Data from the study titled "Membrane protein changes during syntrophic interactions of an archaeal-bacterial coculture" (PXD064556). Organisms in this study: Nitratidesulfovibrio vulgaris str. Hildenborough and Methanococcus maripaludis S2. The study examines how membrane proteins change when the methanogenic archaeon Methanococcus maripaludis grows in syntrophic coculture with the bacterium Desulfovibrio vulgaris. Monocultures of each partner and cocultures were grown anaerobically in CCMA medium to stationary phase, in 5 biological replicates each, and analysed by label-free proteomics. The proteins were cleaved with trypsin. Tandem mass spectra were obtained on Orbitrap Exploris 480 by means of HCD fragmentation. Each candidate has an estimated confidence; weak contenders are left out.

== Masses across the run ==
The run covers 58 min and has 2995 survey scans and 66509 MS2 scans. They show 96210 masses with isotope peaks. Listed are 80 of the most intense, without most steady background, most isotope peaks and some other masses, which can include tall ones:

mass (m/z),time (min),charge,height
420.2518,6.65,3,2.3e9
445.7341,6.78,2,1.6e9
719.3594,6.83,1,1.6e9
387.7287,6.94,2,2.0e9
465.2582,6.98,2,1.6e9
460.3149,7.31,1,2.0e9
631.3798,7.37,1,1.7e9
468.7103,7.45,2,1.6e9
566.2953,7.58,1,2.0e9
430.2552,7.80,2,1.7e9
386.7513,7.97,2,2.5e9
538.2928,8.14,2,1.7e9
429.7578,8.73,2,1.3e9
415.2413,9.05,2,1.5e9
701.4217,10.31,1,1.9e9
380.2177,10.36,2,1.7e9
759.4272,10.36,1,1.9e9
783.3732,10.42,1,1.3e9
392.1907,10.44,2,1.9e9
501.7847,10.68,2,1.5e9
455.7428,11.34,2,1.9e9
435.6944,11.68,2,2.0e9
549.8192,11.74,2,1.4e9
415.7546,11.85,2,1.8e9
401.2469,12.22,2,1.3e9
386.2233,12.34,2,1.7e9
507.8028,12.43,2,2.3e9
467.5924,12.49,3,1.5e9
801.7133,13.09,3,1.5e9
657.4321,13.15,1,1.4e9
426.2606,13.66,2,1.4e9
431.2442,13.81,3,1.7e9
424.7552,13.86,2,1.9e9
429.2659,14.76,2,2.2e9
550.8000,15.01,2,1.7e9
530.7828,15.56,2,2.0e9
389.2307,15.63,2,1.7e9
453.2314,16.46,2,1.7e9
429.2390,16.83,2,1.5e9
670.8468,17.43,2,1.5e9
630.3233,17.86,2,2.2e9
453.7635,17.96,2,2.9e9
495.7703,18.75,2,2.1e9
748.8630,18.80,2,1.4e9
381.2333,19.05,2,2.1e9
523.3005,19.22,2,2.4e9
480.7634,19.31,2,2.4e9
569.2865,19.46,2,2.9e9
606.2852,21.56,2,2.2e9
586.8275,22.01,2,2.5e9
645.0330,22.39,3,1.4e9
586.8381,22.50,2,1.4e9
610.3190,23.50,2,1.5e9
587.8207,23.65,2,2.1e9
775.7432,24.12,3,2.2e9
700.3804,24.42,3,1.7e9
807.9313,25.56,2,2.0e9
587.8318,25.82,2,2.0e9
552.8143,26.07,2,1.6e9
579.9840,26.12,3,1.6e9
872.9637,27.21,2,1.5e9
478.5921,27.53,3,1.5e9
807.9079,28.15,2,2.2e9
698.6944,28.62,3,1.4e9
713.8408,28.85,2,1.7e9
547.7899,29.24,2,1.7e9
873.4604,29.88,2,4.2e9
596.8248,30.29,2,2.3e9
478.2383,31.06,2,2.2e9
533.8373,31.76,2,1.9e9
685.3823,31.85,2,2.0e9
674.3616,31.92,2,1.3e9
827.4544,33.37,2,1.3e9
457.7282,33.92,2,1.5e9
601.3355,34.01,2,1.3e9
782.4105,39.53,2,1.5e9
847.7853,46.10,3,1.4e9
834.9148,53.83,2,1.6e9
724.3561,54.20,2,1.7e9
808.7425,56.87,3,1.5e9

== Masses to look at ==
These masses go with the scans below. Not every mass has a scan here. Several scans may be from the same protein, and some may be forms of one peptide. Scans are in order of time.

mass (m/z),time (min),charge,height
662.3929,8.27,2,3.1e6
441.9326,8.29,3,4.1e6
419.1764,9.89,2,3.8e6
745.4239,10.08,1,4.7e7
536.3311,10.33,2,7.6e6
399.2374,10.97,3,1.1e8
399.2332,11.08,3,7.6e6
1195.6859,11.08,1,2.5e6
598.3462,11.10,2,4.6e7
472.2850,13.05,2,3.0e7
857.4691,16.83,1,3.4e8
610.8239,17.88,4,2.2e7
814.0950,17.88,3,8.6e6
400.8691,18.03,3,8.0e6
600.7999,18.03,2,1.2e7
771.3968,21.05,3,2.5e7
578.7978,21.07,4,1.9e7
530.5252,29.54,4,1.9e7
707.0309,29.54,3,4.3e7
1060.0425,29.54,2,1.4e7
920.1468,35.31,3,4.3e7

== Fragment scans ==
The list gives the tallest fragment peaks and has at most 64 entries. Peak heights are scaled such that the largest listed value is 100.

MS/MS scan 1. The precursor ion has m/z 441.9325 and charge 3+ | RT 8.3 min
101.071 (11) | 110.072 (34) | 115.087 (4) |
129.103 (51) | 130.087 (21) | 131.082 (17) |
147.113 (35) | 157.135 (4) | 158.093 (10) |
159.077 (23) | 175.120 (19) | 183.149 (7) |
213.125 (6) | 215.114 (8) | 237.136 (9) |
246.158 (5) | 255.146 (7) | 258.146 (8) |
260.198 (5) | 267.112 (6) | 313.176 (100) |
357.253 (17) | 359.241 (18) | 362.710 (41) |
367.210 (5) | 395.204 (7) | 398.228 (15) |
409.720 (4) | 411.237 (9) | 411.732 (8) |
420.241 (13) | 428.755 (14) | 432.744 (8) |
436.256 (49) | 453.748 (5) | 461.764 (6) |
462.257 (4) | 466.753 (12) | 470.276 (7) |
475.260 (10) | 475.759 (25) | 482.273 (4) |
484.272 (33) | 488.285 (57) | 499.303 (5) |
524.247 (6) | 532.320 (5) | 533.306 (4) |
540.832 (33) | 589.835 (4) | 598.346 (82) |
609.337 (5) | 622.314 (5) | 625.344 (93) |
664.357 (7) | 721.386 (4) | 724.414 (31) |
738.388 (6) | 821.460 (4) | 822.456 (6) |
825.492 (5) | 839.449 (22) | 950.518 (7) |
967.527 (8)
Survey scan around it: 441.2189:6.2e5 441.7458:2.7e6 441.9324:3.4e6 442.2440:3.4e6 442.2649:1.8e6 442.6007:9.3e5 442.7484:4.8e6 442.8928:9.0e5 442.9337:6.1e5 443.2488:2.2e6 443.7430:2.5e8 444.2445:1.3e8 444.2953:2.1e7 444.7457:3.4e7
Peptide matches:
- KDVRPAATQPLK | 99%
What each peak is:
101.071	imm Q
129.103	y1-H2O
130.087	y1-NH3
147.113	y1
260.198	y2
357.253	y3
411.237	b8-H2O++
411.732	b8-NH3++
420.241	b8++
436.256	prec-NH3+++
475.260	b9-H2O++
475.759	b9-NH3++
482.273	b4-NH3
484.272	b9++
499.303	b4
532.320	y10-NH3++
540.832	y10++
589.835	y11-NH3++
598.346	y11++
821.460	b8-H2O
822.456	b8-NH3
825.492	y8
950.518	b9-NH3
967.527	b9

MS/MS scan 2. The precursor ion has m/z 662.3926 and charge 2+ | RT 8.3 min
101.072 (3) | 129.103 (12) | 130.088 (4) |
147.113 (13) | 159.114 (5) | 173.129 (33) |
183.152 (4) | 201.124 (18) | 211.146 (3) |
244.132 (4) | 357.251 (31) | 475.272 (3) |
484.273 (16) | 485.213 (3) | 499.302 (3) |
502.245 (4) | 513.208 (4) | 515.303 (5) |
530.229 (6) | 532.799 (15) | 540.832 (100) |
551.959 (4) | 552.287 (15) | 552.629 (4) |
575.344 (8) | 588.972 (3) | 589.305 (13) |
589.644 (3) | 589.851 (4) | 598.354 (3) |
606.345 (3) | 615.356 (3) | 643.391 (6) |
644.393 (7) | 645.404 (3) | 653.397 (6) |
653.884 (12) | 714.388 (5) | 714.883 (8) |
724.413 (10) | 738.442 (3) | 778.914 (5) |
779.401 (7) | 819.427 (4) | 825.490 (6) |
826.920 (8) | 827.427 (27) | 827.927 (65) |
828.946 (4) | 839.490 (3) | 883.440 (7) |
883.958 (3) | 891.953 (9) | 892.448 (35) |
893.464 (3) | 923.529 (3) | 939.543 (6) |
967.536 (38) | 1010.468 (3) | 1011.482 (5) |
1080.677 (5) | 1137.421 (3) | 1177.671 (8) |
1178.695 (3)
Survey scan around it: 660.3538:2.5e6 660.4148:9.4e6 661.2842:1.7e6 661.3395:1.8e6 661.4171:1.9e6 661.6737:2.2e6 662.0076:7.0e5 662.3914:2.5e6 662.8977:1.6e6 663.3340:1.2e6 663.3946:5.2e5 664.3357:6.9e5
The same neutral mass as scan 1, in a different charge state and at about the same time. Recurring here: scan 1's b4, b9, b9++, y1, y3, y8, y10++ and y11++.
Peptide matches:
- KDVRPAATQPLK | 99%
What each peak is:
101.072	imm Q
129.103	y1-H2O
130.088	y1-NH3
147.113	y1
244.132	b2
357.251	y3
475.272	b9-H2O++
484.273	b9++
499.302	b4
532.799	b10++
540.832	y10++
598.354	y11++
653.397	prec-H2O++
653.884	prec-NH3++
825.490	y8
839.490	b8
939.543	a9
967.536	b9
1177.671	b11

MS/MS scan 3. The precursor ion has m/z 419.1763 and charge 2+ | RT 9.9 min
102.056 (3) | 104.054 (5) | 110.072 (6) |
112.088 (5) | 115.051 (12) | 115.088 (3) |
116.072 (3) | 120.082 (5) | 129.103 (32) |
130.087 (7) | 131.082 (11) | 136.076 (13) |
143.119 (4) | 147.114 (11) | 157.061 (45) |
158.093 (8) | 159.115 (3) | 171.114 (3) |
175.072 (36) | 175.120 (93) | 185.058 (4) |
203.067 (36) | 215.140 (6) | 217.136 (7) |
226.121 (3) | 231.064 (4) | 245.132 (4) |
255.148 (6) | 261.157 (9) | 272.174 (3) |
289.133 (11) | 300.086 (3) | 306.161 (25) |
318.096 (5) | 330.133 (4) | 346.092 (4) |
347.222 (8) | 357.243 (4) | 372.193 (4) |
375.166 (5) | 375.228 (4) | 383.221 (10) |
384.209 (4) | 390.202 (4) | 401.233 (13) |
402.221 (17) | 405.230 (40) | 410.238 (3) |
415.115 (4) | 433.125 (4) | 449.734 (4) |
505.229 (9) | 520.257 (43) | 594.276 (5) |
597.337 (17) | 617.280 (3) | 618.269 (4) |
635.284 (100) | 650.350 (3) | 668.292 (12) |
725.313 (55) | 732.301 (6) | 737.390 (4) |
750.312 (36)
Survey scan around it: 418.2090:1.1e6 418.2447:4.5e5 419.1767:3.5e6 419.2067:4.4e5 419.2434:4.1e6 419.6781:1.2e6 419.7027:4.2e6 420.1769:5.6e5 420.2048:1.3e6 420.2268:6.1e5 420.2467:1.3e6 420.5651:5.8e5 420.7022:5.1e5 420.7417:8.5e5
Peptide matches:
- SDDDVMR | 99%
What each peak is:
104.054	imm M
112.088	imm R-NH3
158.093	y1-NH3
175.072	a2
175.120	y1
185.058	b2-H2O
203.067	b2
231.064	int(DD)
289.133	y2-NH3
300.086	b3-H2O
306.161	y2
318.096	b3
330.133	int(DDV)
346.092	int(DDD)
405.230	y3
415.115	b4-H2O
433.125	b4
520.257	y4
617.280	y5-H2O
635.284	y5
732.301	y6-H2O
750.312	y6
Another precursor seems to contribute: IGYDENK, 2+, precursor 419.70. Ions: y1 147.114, b2 171.114, y2 261.157, y3 390.202, y4 505.229, y5 668.292, y6 725.313

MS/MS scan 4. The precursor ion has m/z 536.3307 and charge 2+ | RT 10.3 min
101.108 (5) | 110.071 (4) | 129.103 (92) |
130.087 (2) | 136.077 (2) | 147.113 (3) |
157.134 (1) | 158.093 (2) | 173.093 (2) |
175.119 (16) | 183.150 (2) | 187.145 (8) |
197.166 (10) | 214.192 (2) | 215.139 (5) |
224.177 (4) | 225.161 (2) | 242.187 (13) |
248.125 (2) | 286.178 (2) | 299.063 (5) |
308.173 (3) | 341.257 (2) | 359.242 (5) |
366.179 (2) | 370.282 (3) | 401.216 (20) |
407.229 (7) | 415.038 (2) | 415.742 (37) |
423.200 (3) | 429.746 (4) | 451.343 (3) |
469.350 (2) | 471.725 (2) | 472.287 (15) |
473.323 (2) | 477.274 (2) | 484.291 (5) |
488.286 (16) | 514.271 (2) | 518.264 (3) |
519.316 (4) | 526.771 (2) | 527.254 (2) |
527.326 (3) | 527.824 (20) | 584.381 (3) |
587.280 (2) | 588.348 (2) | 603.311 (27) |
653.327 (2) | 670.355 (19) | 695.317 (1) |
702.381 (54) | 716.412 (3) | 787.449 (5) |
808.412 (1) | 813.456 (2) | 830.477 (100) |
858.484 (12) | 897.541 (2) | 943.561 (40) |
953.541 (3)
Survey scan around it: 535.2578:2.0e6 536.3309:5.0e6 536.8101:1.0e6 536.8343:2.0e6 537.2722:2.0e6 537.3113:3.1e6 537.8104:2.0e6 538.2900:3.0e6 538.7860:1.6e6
Peptide matches:
- KIKVDEAIR | 99%
What each peak is:
101.108	a1
158.093	y1-NH3
175.119	y1
214.192	a2
224.177	b2-H2O
225.161	b2-NH3
242.187	b2
341.257	int(IKV)
359.242	y3
370.282	b3
407.229	y7-NH3++
415.742	y7++
451.343	b4-H2O
469.350	b4
472.287	y8++
488.286	y4
527.326	prec-H2O++
527.824	prec-NH3++
584.381	b5
603.311	y5
702.381	y6
813.456	y7-NH3
830.477	y7
897.541	b8
943.561	y8
Another precursor seems to contribute: RVLDADPER, 2+, precursor 535.79. Ions: y3 401.216, b4 484.291, y5 587.280, b6 670.355

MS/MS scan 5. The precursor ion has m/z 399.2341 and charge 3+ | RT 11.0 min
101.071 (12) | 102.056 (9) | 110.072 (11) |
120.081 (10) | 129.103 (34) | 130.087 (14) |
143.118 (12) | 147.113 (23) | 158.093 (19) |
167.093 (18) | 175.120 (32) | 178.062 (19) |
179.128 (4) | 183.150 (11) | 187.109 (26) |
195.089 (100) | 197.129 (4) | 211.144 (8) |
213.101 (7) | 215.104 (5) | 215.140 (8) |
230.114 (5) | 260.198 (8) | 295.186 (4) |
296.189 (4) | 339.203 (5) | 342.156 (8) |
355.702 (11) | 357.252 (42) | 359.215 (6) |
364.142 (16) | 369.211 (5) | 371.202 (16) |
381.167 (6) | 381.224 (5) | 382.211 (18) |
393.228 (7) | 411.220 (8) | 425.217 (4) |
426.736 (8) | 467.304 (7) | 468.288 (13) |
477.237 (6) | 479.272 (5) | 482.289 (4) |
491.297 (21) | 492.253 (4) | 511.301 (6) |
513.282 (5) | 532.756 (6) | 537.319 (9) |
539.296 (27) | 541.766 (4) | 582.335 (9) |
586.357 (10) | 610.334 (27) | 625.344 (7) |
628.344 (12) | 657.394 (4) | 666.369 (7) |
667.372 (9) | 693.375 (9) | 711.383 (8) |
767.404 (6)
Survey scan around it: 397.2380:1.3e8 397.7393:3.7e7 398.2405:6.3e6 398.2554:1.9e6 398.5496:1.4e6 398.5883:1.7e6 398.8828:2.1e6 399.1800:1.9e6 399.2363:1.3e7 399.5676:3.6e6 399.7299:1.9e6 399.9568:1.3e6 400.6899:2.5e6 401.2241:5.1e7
Against scan 1, the neutral mass is about 128.10 Da lighter. The peaks in common include that scan's y1, y2 and y3. Shifted by that mass: that scan's b4 to 371.202 (b3 here).
Peptide matches:
- DVRPAATQPLK | 99%
What each peak is:
101.071	imm Q
129.103	y1-H2O
130.087	y1-NH3
147.113	y1
179.128	y3++
187.109	a2
215.104	b2
260.198	y2
339.203	int(QPL)
357.252	y3
371.202	b3
393.228	prec-H2O+++
411.220	b8-H2O++
468.288	y4-NH3
482.289	y9-H2O++
491.297	y9++
511.301	a5
539.296	b5
582.335	a6
586.357	y5
610.334	b6
657.394	y6
693.375	b7-H2O
711.383	b7

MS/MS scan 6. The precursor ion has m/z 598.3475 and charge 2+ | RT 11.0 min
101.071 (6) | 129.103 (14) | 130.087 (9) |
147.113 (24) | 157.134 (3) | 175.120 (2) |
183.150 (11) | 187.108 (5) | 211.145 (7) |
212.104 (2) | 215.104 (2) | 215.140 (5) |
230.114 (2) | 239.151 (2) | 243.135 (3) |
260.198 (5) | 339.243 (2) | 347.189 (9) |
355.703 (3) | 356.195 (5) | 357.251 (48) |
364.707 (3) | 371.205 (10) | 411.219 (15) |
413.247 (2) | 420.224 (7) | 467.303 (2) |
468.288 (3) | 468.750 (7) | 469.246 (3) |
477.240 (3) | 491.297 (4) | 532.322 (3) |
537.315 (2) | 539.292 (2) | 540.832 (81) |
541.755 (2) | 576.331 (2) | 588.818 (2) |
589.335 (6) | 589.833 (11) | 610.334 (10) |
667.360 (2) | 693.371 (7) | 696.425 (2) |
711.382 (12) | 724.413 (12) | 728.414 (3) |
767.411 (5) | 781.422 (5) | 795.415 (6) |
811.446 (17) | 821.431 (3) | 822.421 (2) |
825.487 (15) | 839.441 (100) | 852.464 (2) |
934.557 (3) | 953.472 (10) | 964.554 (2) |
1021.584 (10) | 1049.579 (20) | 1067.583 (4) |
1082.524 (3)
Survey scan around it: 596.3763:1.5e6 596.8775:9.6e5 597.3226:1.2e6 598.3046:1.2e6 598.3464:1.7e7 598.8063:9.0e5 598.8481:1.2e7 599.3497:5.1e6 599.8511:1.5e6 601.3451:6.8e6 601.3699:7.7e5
Same neutral mass as scan 5, in a different charge state and at about the same time. The peaks in common include that scan's b3, b5, b6, b7, y1, y2, y3 and y9++.
Peptide matches:
- DVRPAATQPLK | 99%
What each peak is:
101.071	imm Q
129.103	y1-H2O
130.087	y1-NH3
147.113	y1
183.150	int(PL-CO)
187.108	a2
211.145	int(PL)
212.104	int(TQ-H2O)
215.104	b2
230.114	int(TQ)
260.198	y2
339.243	y3-H2O
347.189	b7-H2O++
356.195	b7++
357.251	y3
371.205	b3
411.219	b8-H2O++
413.247	y8++
420.224	b8++
467.303	y4-H2O
468.288	y4-NH3
468.750	b9++
469.246	int(PAATQ)
491.297	y9++
532.322	y10-NH3++
539.292	b5
540.832	y10++
589.335	prec-H2O++
589.833	prec-NH3++
610.334	b6
693.371	b7-H2O
711.382	b7
811.446	a8
821.431	b8-H2O
822.421	b8-NH3
825.487	y8
839.441	b8
964.554	y9-NH3
1021.584	a10
1049.579	b10

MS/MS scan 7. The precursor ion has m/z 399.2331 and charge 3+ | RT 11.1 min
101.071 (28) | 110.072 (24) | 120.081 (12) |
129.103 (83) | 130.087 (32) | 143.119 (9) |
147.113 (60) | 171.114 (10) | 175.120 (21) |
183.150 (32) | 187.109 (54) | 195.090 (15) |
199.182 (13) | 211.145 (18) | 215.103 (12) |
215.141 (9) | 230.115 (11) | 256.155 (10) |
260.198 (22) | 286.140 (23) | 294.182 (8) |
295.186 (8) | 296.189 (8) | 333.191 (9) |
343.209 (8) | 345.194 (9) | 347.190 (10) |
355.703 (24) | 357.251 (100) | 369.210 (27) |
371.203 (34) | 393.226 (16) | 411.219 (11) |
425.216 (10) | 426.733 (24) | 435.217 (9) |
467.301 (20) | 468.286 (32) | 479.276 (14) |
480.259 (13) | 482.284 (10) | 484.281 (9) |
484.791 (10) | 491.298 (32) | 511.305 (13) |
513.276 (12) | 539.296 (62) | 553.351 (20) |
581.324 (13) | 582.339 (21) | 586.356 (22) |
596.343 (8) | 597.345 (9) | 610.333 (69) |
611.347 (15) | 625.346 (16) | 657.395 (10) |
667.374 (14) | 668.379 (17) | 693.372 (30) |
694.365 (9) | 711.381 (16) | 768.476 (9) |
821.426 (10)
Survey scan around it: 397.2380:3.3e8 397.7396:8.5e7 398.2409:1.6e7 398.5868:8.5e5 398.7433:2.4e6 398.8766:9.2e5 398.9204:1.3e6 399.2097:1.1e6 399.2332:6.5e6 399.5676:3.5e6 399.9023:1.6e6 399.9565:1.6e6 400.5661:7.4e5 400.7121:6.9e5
The same neutral mass as scan 6, in a different charge state and at about the same time. The peaks in common include that scan's b3, b5, b6, b7, y1, y2, y3 and y9++.
Peptide matches:
- DVRPAATQPLK | 99%
What each peak is:
101.071	imm Q
129.103	y1-H2O
130.087	y1-NH3
147.113	y1
183.150	int(PL-CO)
187.109	a2
211.145	int(PL)
215.103	b2
230.115	int(TQ)
260.198	y2
343.209	a3
347.190	b7-H2O++
357.251	y3
371.203	b3
393.226	prec-H2O+++
411.219	b8-H2O++
467.301	y4-H2O
468.286	y4-NH3
491.298	y9++
511.305	a5
539.296	b5
582.339	a6
586.356	y5
610.333	b6
657.395	y6
693.372	b7-H2O
711.381	b7
821.426	b8-H2O

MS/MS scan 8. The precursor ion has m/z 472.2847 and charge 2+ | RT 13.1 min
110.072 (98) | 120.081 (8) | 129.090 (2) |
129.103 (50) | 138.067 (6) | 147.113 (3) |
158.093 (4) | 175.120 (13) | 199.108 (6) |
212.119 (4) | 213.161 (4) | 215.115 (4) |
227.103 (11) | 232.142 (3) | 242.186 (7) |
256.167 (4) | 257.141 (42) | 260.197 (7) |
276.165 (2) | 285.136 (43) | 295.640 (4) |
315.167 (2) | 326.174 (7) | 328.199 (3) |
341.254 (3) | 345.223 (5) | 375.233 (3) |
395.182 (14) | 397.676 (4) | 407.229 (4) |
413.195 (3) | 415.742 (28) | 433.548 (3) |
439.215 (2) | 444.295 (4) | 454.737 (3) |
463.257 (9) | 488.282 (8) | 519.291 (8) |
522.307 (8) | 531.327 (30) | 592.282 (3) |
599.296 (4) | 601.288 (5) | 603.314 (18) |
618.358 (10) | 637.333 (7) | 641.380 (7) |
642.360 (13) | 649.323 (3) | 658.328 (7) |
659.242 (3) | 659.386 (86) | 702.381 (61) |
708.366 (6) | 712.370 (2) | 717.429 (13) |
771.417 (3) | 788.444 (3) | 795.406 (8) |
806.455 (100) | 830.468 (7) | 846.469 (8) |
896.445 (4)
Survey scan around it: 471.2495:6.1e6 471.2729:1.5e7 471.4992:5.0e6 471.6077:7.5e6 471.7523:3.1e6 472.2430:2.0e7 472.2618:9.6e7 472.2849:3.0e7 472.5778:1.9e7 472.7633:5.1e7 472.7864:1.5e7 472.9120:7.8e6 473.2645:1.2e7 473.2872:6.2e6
Compared with scan 4, this peptide measures about 128.09 Da lighter. The peaks in common include scan 4's y1, y4, y5, y6, y7 and y7++. Shifted by that mass: that scan's b3 to 242.186 (b2 here), b4 to 341.254 (b3 here).
Peptide matches:
- IKVDEAIR | 98%
What each peak is:
158.093	y1-NH3
175.120	y1
242.186	b2
341.254	b3
407.229	y7-NH3++
415.742	y7++
488.282	y4
603.314	y5
702.381	y6
830.468	y7
Another precursor seems to contribute: HFQSVIGR, 2+, precursor 472.26. Ions: y2 232.142, b2 285.136, y3 345.223, b3 413.195, y4 444.295, y5 531.327, b5 599.296, y6 659.386, y7 806.455

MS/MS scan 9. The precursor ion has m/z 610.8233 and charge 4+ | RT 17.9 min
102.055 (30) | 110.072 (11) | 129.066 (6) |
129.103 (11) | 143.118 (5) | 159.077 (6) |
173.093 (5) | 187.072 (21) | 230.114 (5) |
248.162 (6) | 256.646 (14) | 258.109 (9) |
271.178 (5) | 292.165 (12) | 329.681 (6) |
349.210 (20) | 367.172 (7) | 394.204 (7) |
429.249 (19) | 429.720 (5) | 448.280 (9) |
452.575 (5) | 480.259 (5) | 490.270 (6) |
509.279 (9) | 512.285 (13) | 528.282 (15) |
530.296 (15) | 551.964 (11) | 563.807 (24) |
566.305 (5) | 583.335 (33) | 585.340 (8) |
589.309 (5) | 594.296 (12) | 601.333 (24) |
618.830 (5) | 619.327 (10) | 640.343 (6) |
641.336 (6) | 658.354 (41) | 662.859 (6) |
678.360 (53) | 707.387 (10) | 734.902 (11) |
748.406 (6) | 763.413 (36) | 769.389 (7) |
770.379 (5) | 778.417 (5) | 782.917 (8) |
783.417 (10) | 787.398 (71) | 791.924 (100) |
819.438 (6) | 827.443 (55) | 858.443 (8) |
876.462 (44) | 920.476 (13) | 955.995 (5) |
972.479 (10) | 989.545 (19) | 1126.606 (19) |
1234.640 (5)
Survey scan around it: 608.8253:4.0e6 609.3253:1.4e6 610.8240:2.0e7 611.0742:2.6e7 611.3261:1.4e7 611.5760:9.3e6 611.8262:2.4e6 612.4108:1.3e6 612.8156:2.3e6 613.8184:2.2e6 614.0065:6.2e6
Peptide matches:
- KSNVTAGEAGGITQHIGAYHVTTK | 99%
What each peak is:
102.055	imm E
110.072	imm H
129.066	int(AG)
129.103	y1-H2O
159.077	int(GE-CO)
173.093	int(TA)
187.072	int(GE)
230.114	int(TQ)
248.162	y2
256.646	b5-H2O++
258.109	int(AGE)
292.165	b6-H2O++
329.681	b7++
349.210	y3
367.172	int(TQH)
394.204	b8++
429.249	b4
429.720	b9++
448.280	y4
452.575	y12+++
480.259	int(ITQH)
490.270	y13+++
509.279	y14+++
512.285	b5-H2O
528.282	y15+++
530.296	b5
551.964	y16+++
563.807	y10++
585.340	y5
601.333	b6
618.830	y11-H2O++
640.343	b7-H2O
658.354	b7
678.360	y12++
734.902	y13++
748.406	y6
763.413	y14++
769.389	b8-H2O
770.379	b8-NH3
782.917	b16++
783.417	y15-NH3++
787.398	b8
791.924	y15++
819.438	y7
827.443	y16++
858.443	b9
876.462	y8
920.476	y18++
955.995	y19++
972.479	b11
989.545	y9
1126.606	y10

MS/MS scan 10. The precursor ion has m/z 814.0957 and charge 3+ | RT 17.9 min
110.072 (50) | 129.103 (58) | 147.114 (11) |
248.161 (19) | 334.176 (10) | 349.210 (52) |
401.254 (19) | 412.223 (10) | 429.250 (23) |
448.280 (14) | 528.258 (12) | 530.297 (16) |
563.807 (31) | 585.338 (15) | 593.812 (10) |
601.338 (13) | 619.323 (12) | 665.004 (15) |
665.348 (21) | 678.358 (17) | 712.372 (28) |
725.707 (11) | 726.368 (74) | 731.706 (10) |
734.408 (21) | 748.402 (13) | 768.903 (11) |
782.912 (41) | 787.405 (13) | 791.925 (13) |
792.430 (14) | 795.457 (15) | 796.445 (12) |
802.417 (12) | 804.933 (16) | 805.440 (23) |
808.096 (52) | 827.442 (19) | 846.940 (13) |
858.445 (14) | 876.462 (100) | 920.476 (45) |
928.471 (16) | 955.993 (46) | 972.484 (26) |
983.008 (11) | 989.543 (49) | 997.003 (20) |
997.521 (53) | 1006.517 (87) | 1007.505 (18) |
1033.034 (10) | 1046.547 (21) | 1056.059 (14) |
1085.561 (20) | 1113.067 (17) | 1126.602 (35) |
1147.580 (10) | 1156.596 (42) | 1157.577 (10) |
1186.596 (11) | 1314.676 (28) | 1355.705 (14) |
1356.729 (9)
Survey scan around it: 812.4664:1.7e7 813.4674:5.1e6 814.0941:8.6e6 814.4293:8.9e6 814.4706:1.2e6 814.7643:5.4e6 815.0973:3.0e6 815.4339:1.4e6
Same neutral mass as scan 9, in a different charge state and at about the same time. Shared peaks include that scan's y9, y10, y10++, y12++, y15++, y16++, y18++ and y19++.
Peptide matches:
- KSNVTAGEAGGITQHIGAYHVTTK | 99%
What each peak is:
110.072	imm H
129.103	y1-H2O
147.114	y1
248.161	y2
349.210	y3
401.254	a4
412.223	b4-NH3
429.250	b4
448.280	y4
530.297	b5
563.807	y10++
585.338	y5
593.812	b13++
601.338	b6
619.323	y11-NH3++
678.358	y12++
726.368	b15++
748.402	y6
782.912	b16++
787.405	b8
791.925	y15++
792.430	y15++ isotope
802.417	y7-NH3
808.096	prec-H2O+++
827.442	y16++
846.940	b18++
858.445	b9
876.462	y8
920.476	y18++
928.471	b19++
955.993	y19++
972.484	b11
989.543	y9
997.003	b20++
997.521	y20-H2O++
1006.517	y20++
1046.547	b21++
1056.059	y21++
1085.561	b12
1113.067	y22++
1126.602	y10
1147.580	b23++
1156.596	y23++
1186.596	b13
1314.676	b14
1355.705	y12

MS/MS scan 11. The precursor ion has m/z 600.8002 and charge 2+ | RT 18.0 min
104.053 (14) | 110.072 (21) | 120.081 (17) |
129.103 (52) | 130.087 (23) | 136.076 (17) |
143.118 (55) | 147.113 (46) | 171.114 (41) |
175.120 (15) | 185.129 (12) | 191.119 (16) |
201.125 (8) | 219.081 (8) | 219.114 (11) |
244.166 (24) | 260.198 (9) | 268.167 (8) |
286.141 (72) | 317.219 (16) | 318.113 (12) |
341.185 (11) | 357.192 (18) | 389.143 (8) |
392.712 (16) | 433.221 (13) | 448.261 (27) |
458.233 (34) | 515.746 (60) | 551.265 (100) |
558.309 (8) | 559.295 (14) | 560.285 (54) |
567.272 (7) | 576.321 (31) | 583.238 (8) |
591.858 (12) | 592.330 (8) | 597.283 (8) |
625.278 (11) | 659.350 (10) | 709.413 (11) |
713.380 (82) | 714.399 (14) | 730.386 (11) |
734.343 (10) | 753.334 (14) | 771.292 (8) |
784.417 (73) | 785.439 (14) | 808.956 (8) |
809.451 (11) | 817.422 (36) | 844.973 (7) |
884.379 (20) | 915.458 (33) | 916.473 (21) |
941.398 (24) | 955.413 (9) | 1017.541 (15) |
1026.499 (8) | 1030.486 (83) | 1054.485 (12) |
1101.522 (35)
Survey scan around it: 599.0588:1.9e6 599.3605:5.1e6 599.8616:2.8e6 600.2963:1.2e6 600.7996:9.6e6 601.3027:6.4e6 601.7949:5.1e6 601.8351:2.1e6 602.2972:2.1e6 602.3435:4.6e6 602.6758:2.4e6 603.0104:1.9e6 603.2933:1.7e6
Peptide matches:
- VADMAHQMGLK | 99%
What each peak is:
104.053	imm M
110.072	imm H
129.103	y1-H2O
130.087	y1-NH3
143.118	a2
147.113	y1
171.114	b2
260.198	y2
286.141	b3
317.219	y3
318.113	int(ADM)
357.192	y6++
392.712	y7++
448.261	y4
458.233	y8++
515.746	y9++
551.265	y10++
559.295	y5-NH3
576.321	y5
597.283	a6
625.278	b6
713.380	y6
753.334	b7
784.417	y7
884.379	b8
915.458	y8
941.398	b9
1030.486	y9
1054.485	b10
1101.522	y10

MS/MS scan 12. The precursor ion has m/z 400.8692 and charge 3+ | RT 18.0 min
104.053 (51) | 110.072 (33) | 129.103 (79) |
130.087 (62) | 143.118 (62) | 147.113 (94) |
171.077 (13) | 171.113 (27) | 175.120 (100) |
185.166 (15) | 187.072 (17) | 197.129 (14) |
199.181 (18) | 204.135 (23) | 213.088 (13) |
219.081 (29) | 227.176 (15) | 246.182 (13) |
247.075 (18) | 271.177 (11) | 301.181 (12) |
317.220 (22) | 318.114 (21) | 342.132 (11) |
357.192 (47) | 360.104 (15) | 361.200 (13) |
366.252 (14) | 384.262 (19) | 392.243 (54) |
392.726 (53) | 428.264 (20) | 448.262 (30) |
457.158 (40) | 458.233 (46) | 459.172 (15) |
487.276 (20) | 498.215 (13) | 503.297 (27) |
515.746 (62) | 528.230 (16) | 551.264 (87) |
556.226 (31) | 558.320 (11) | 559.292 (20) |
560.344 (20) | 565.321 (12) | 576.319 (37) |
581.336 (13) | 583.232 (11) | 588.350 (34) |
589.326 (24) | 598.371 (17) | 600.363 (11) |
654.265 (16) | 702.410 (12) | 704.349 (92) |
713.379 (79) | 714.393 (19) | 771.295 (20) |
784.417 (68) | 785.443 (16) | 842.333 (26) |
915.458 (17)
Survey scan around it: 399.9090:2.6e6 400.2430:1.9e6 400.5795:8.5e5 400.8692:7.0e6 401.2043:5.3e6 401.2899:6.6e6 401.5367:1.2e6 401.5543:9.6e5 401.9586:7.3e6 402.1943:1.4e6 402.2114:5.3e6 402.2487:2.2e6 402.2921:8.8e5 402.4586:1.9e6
The same neutral mass as scan 11, at another charge and at about the same time. The peaks in common include that scan's y5, y6, y6++, y7, y8, y8++, y9++ and y10++.
Peptide matches:
- VADMAHQMGLK | 99%
What each peak is:
104.053	imm M
110.072	imm H
129.103	y1-H2O
130.087	y1-NH3
143.118	a2
147.113	y1
171.113	b2
187.072	int(AD)
219.081	int(DM-CO)
247.075	int(DM)
317.220	y3
318.114	int(ADM)
357.192	y6++
448.262	y4
458.233	y8++
515.746	y9++
551.264	y10++
559.292	y5-NH3
576.319	y5
713.379	y6
784.417	y7
915.458	y8

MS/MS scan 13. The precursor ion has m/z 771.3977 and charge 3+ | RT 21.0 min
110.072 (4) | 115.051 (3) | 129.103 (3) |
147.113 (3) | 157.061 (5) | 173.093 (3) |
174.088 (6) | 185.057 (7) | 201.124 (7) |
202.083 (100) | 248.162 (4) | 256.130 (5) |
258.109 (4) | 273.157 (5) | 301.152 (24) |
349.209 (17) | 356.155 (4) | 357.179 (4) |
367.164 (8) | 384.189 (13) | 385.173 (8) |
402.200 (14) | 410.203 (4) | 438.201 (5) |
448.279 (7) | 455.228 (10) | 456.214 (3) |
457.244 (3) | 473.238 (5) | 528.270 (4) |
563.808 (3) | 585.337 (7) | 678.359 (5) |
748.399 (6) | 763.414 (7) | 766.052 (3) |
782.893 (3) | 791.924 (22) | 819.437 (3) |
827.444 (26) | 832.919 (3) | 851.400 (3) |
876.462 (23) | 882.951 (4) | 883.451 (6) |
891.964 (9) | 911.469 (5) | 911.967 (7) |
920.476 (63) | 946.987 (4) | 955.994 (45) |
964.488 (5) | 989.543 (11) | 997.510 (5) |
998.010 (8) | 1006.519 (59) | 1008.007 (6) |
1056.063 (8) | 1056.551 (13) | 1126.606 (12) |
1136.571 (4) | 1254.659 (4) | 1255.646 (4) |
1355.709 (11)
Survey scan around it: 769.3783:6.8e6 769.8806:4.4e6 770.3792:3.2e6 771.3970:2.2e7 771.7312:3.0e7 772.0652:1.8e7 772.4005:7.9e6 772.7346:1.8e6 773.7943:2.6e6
Relative to scan 9, the neutral mass is about 128.09 Da lighter. The peaks in common include that scan's y10, y10++, y12++, y14++, y15++, y16++, y18++ and y19++. Shifted by that mass: that scan's b4 to 301.152 (b3 here), b5 to 402.200 (b4 here), b6 to 473.238 (b5 here).
Peptide matches:
- SNVTAGEAGGITQHIGAYHVTTK | 99%
What each peak is:
110.072	imm H
115.051	int(GG)
129.103	y1-H2O
147.113	y1
173.093	int(TA)
174.088	a2
185.057	b2-NH3
201.124	int(VT)
202.083	b2
248.162	y2
258.109	int(AGE)
273.157	a3
301.152	b3
349.209	y3
384.189	b4-H2O
385.173	b4-NH3
402.200	b4
448.279	y4
455.228	b5-H2O
456.214	b5-NH3
473.238	b5
563.808	y10++
585.337	y5
678.359	y12++
748.399	y6
763.414	y14++
782.893	b17++
791.924	y15++
819.437	y7
827.444	y16++
876.462	y8
882.951	y17-H2O++
883.451	y17-NH3++
891.964	y17++
911.469	y18-H2O++
911.967	y18-NH3++
920.476	y18++
946.987	y19-H2O++
955.994	y19++
989.543	y9
997.510	y20-H2O++
998.010	y20-NH3++
1006.519	y20++
1126.606	y10
1254.659	y11
1355.709	y12

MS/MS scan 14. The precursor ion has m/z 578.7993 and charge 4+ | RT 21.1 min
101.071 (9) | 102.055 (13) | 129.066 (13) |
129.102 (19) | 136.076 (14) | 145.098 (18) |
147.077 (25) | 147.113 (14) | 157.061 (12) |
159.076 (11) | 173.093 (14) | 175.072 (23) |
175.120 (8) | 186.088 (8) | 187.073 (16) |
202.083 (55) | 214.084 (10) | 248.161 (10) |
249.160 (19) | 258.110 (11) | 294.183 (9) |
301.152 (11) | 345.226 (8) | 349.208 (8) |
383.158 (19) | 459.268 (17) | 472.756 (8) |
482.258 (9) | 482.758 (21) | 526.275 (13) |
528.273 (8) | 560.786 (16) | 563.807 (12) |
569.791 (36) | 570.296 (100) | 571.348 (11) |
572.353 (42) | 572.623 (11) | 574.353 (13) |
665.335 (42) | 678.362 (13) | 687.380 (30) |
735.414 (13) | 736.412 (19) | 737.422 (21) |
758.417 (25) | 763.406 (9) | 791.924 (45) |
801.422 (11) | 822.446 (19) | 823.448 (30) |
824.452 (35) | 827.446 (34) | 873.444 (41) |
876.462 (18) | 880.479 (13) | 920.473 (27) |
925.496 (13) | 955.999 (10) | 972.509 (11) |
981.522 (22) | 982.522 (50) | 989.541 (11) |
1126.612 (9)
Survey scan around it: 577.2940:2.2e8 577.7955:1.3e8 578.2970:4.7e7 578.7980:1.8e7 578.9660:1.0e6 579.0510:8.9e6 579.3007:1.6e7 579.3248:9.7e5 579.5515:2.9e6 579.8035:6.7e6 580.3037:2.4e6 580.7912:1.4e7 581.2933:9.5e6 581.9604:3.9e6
The same neutral mass as scan 13, in a different charge state and at about the same time. The peaks in common include that scan's y10, y10++, y12++, y14++, y15++, y16++, y18++ and y19++.
Peptide matches:
- SNVTAGEAGGITQHIGAYHVTTK | 99%
What each peak is:
101.071	imm Q
102.055	imm E
129.102	y1-H2O
136.076	imm Y
147.113	y1
186.088	int(AGG)
202.083	b2
248.161	y2
258.110	int(AGE)
301.152	b3
349.208	y3
563.807	y10++
678.362	y12++
763.406	y14++
791.924	y15++
801.422	y7-H2O
827.446	y16++
876.462	y8
920.473	y18++
955.999	y19++
972.509	y9-NH3
989.541	y9
1126.612	y10

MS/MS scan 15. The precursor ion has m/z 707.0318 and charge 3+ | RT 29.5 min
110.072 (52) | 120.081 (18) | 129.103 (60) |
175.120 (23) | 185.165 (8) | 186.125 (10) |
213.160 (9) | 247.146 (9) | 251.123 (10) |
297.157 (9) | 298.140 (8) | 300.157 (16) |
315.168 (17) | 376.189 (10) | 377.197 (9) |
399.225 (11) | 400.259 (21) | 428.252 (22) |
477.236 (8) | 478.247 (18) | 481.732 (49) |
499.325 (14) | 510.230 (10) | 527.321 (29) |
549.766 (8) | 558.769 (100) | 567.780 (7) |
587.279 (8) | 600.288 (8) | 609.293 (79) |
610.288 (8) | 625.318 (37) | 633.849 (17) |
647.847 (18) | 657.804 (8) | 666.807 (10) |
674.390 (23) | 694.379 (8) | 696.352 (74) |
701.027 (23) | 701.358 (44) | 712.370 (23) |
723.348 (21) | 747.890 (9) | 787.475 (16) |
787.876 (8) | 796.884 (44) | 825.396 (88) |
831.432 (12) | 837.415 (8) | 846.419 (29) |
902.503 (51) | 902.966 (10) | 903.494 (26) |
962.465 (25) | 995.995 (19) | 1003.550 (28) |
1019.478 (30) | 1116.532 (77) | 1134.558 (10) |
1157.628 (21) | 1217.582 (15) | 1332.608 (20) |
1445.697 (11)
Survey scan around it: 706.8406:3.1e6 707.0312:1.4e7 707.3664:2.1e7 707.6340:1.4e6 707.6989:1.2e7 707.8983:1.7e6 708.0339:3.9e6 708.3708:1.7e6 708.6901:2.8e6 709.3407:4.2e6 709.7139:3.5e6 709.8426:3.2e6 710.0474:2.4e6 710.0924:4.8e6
Peptide matches:
- KGEIVFLDTPGHEAFTAMR | 99%
What each peak is:
110.072	imm H
120.081	imm F
175.120	y1
185.165	int(IV-CO)
186.125	b2
213.160	int(IV)
247.146	int(VF)
297.157	b3-H2O
298.140	b3-NH3
300.157	int(GEI)
315.168	b3
376.189	int(FLD)
377.197	y3
399.225	int(GEIV)
400.259	a4
428.252	b4
477.236	int(FLDT)
478.247	y4
481.732	y8++
499.325	a5
527.321	b5
549.766	y10-H2O++
558.769	y10++
600.288	y11-H2O++
609.293	y11++
625.318	y5
647.847	b12++
657.804	y12-H2O++
666.807	y12++
674.390	b6
696.352	y6
701.027	prec-H2O+++
701.358	prec-NH3+++
712.370	b13++
723.348	y13++
747.890	b14++
787.475	b7
787.876	y14-H2O++
796.884	y14++
825.396	y7
837.415	y15-H2O++
846.419	y15++
902.503	b8
902.966	y16++
962.465	y8
995.995	y18++
1003.550	b9
1019.478	y9
1116.532	y10
1157.628	b11
1217.582	y11
1332.608	y12
1445.697	y13

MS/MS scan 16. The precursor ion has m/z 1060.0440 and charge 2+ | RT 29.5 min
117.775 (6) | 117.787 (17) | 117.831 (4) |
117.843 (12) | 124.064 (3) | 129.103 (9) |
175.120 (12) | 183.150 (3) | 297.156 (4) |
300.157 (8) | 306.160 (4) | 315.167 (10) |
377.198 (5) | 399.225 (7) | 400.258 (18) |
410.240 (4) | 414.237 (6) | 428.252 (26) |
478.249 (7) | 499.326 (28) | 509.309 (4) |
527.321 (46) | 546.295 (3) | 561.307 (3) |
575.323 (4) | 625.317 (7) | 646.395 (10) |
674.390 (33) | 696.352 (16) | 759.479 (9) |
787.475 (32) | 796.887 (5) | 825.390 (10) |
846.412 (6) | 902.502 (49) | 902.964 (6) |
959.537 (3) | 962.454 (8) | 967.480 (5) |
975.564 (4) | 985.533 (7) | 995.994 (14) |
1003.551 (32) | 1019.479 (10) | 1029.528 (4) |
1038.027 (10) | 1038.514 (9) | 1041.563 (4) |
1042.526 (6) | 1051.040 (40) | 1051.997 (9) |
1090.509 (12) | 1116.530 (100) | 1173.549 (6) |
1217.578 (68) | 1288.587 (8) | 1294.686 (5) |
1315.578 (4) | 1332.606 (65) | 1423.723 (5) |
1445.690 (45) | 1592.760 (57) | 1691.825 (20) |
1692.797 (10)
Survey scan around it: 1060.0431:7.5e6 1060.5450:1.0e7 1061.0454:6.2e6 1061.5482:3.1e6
Same neutral mass as scan 15, at another charge and at about the same time. Recurring here: that scan's y10, y11, y12, y13, y14++, y15++, y16++ and y18++.
Peptide matches:
- KGEIVFLDTPGHEAFTAMR | 99%
What each peak is:
175.120	y1
297.156	b3-H2O
300.157	int(GEI)
306.160	y2
315.167	b3
377.198	y3
399.225	int(GEIV)
400.258	a4
410.240	b4-H2O
428.252	b4
478.249	y4
499.326	a5
509.309	b5-H2O
527.321	b5
625.317	y5
646.395	a6
674.390	b6
696.352	y6
759.479	a7
787.475	b7
796.887	y14++
825.390	y7
846.412	y15++
902.502	b8
902.964	y16++
962.454	y8
967.480	y17++
985.533	b9-H2O
995.994	y18++
1003.551	b9
1019.479	y9
1051.040	prec-H2O++
1116.530	y10
1217.578	y11
1294.686	b12
1315.578	y12-NH3
1332.606	y12
1423.723	b13
1445.690	y13
1592.760	y14
1691.825	y15

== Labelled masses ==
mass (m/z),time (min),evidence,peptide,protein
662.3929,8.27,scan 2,KDVRPAATQPLK,infB
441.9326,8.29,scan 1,KDVRPAATQPLK,infB
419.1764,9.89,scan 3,SDDDVMR,infB
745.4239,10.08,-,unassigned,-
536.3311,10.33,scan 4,KIKVDEAIR,infB
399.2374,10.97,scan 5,DVRPAATQPLK,infB
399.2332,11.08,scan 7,DVRPAATQPLK,infB
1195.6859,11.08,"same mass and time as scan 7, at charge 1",DVRPAATQPLK,infB
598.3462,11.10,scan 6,DVRPAATQPLK,infB
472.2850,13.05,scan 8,IKVDEAIR,infB
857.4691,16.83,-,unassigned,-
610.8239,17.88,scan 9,KSNVTAGEAGGITQHIGAYHVTTK,infB
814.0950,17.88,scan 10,KSNVTAGEAGGITQHIGAYHVTTK,infB
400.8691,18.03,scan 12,VADMAHQMGLK,infB
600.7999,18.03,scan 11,VADMAHQMGLK,infB
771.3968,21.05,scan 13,SNVTAGEAGGITQHIGAYHVTTK,infB
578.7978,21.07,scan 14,SNVTAGEAGGITQHIGAYHVTTK,infB
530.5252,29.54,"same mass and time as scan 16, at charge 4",KGEIVFLDTPGHEAFTAMR,infB
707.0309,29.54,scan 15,KGEIVFLDTPGHEAFTAMR,infB
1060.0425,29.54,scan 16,KGEIVFLDTPGHEAFTAMR,infB
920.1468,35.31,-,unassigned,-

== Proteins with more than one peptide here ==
- Scans 1, 2, 3, 4, 5, 6, 7, 8, 9, 10, 11, 12, 13, 14, 15 and 16: 9 peptides of Translation initiation factor IF-2 (infB, Q72ER1, Nitratidesulfovibrio vulgaris). These scans cover residues 465-471, 482-493, 498-517 and 602-644 of its 1079 residues.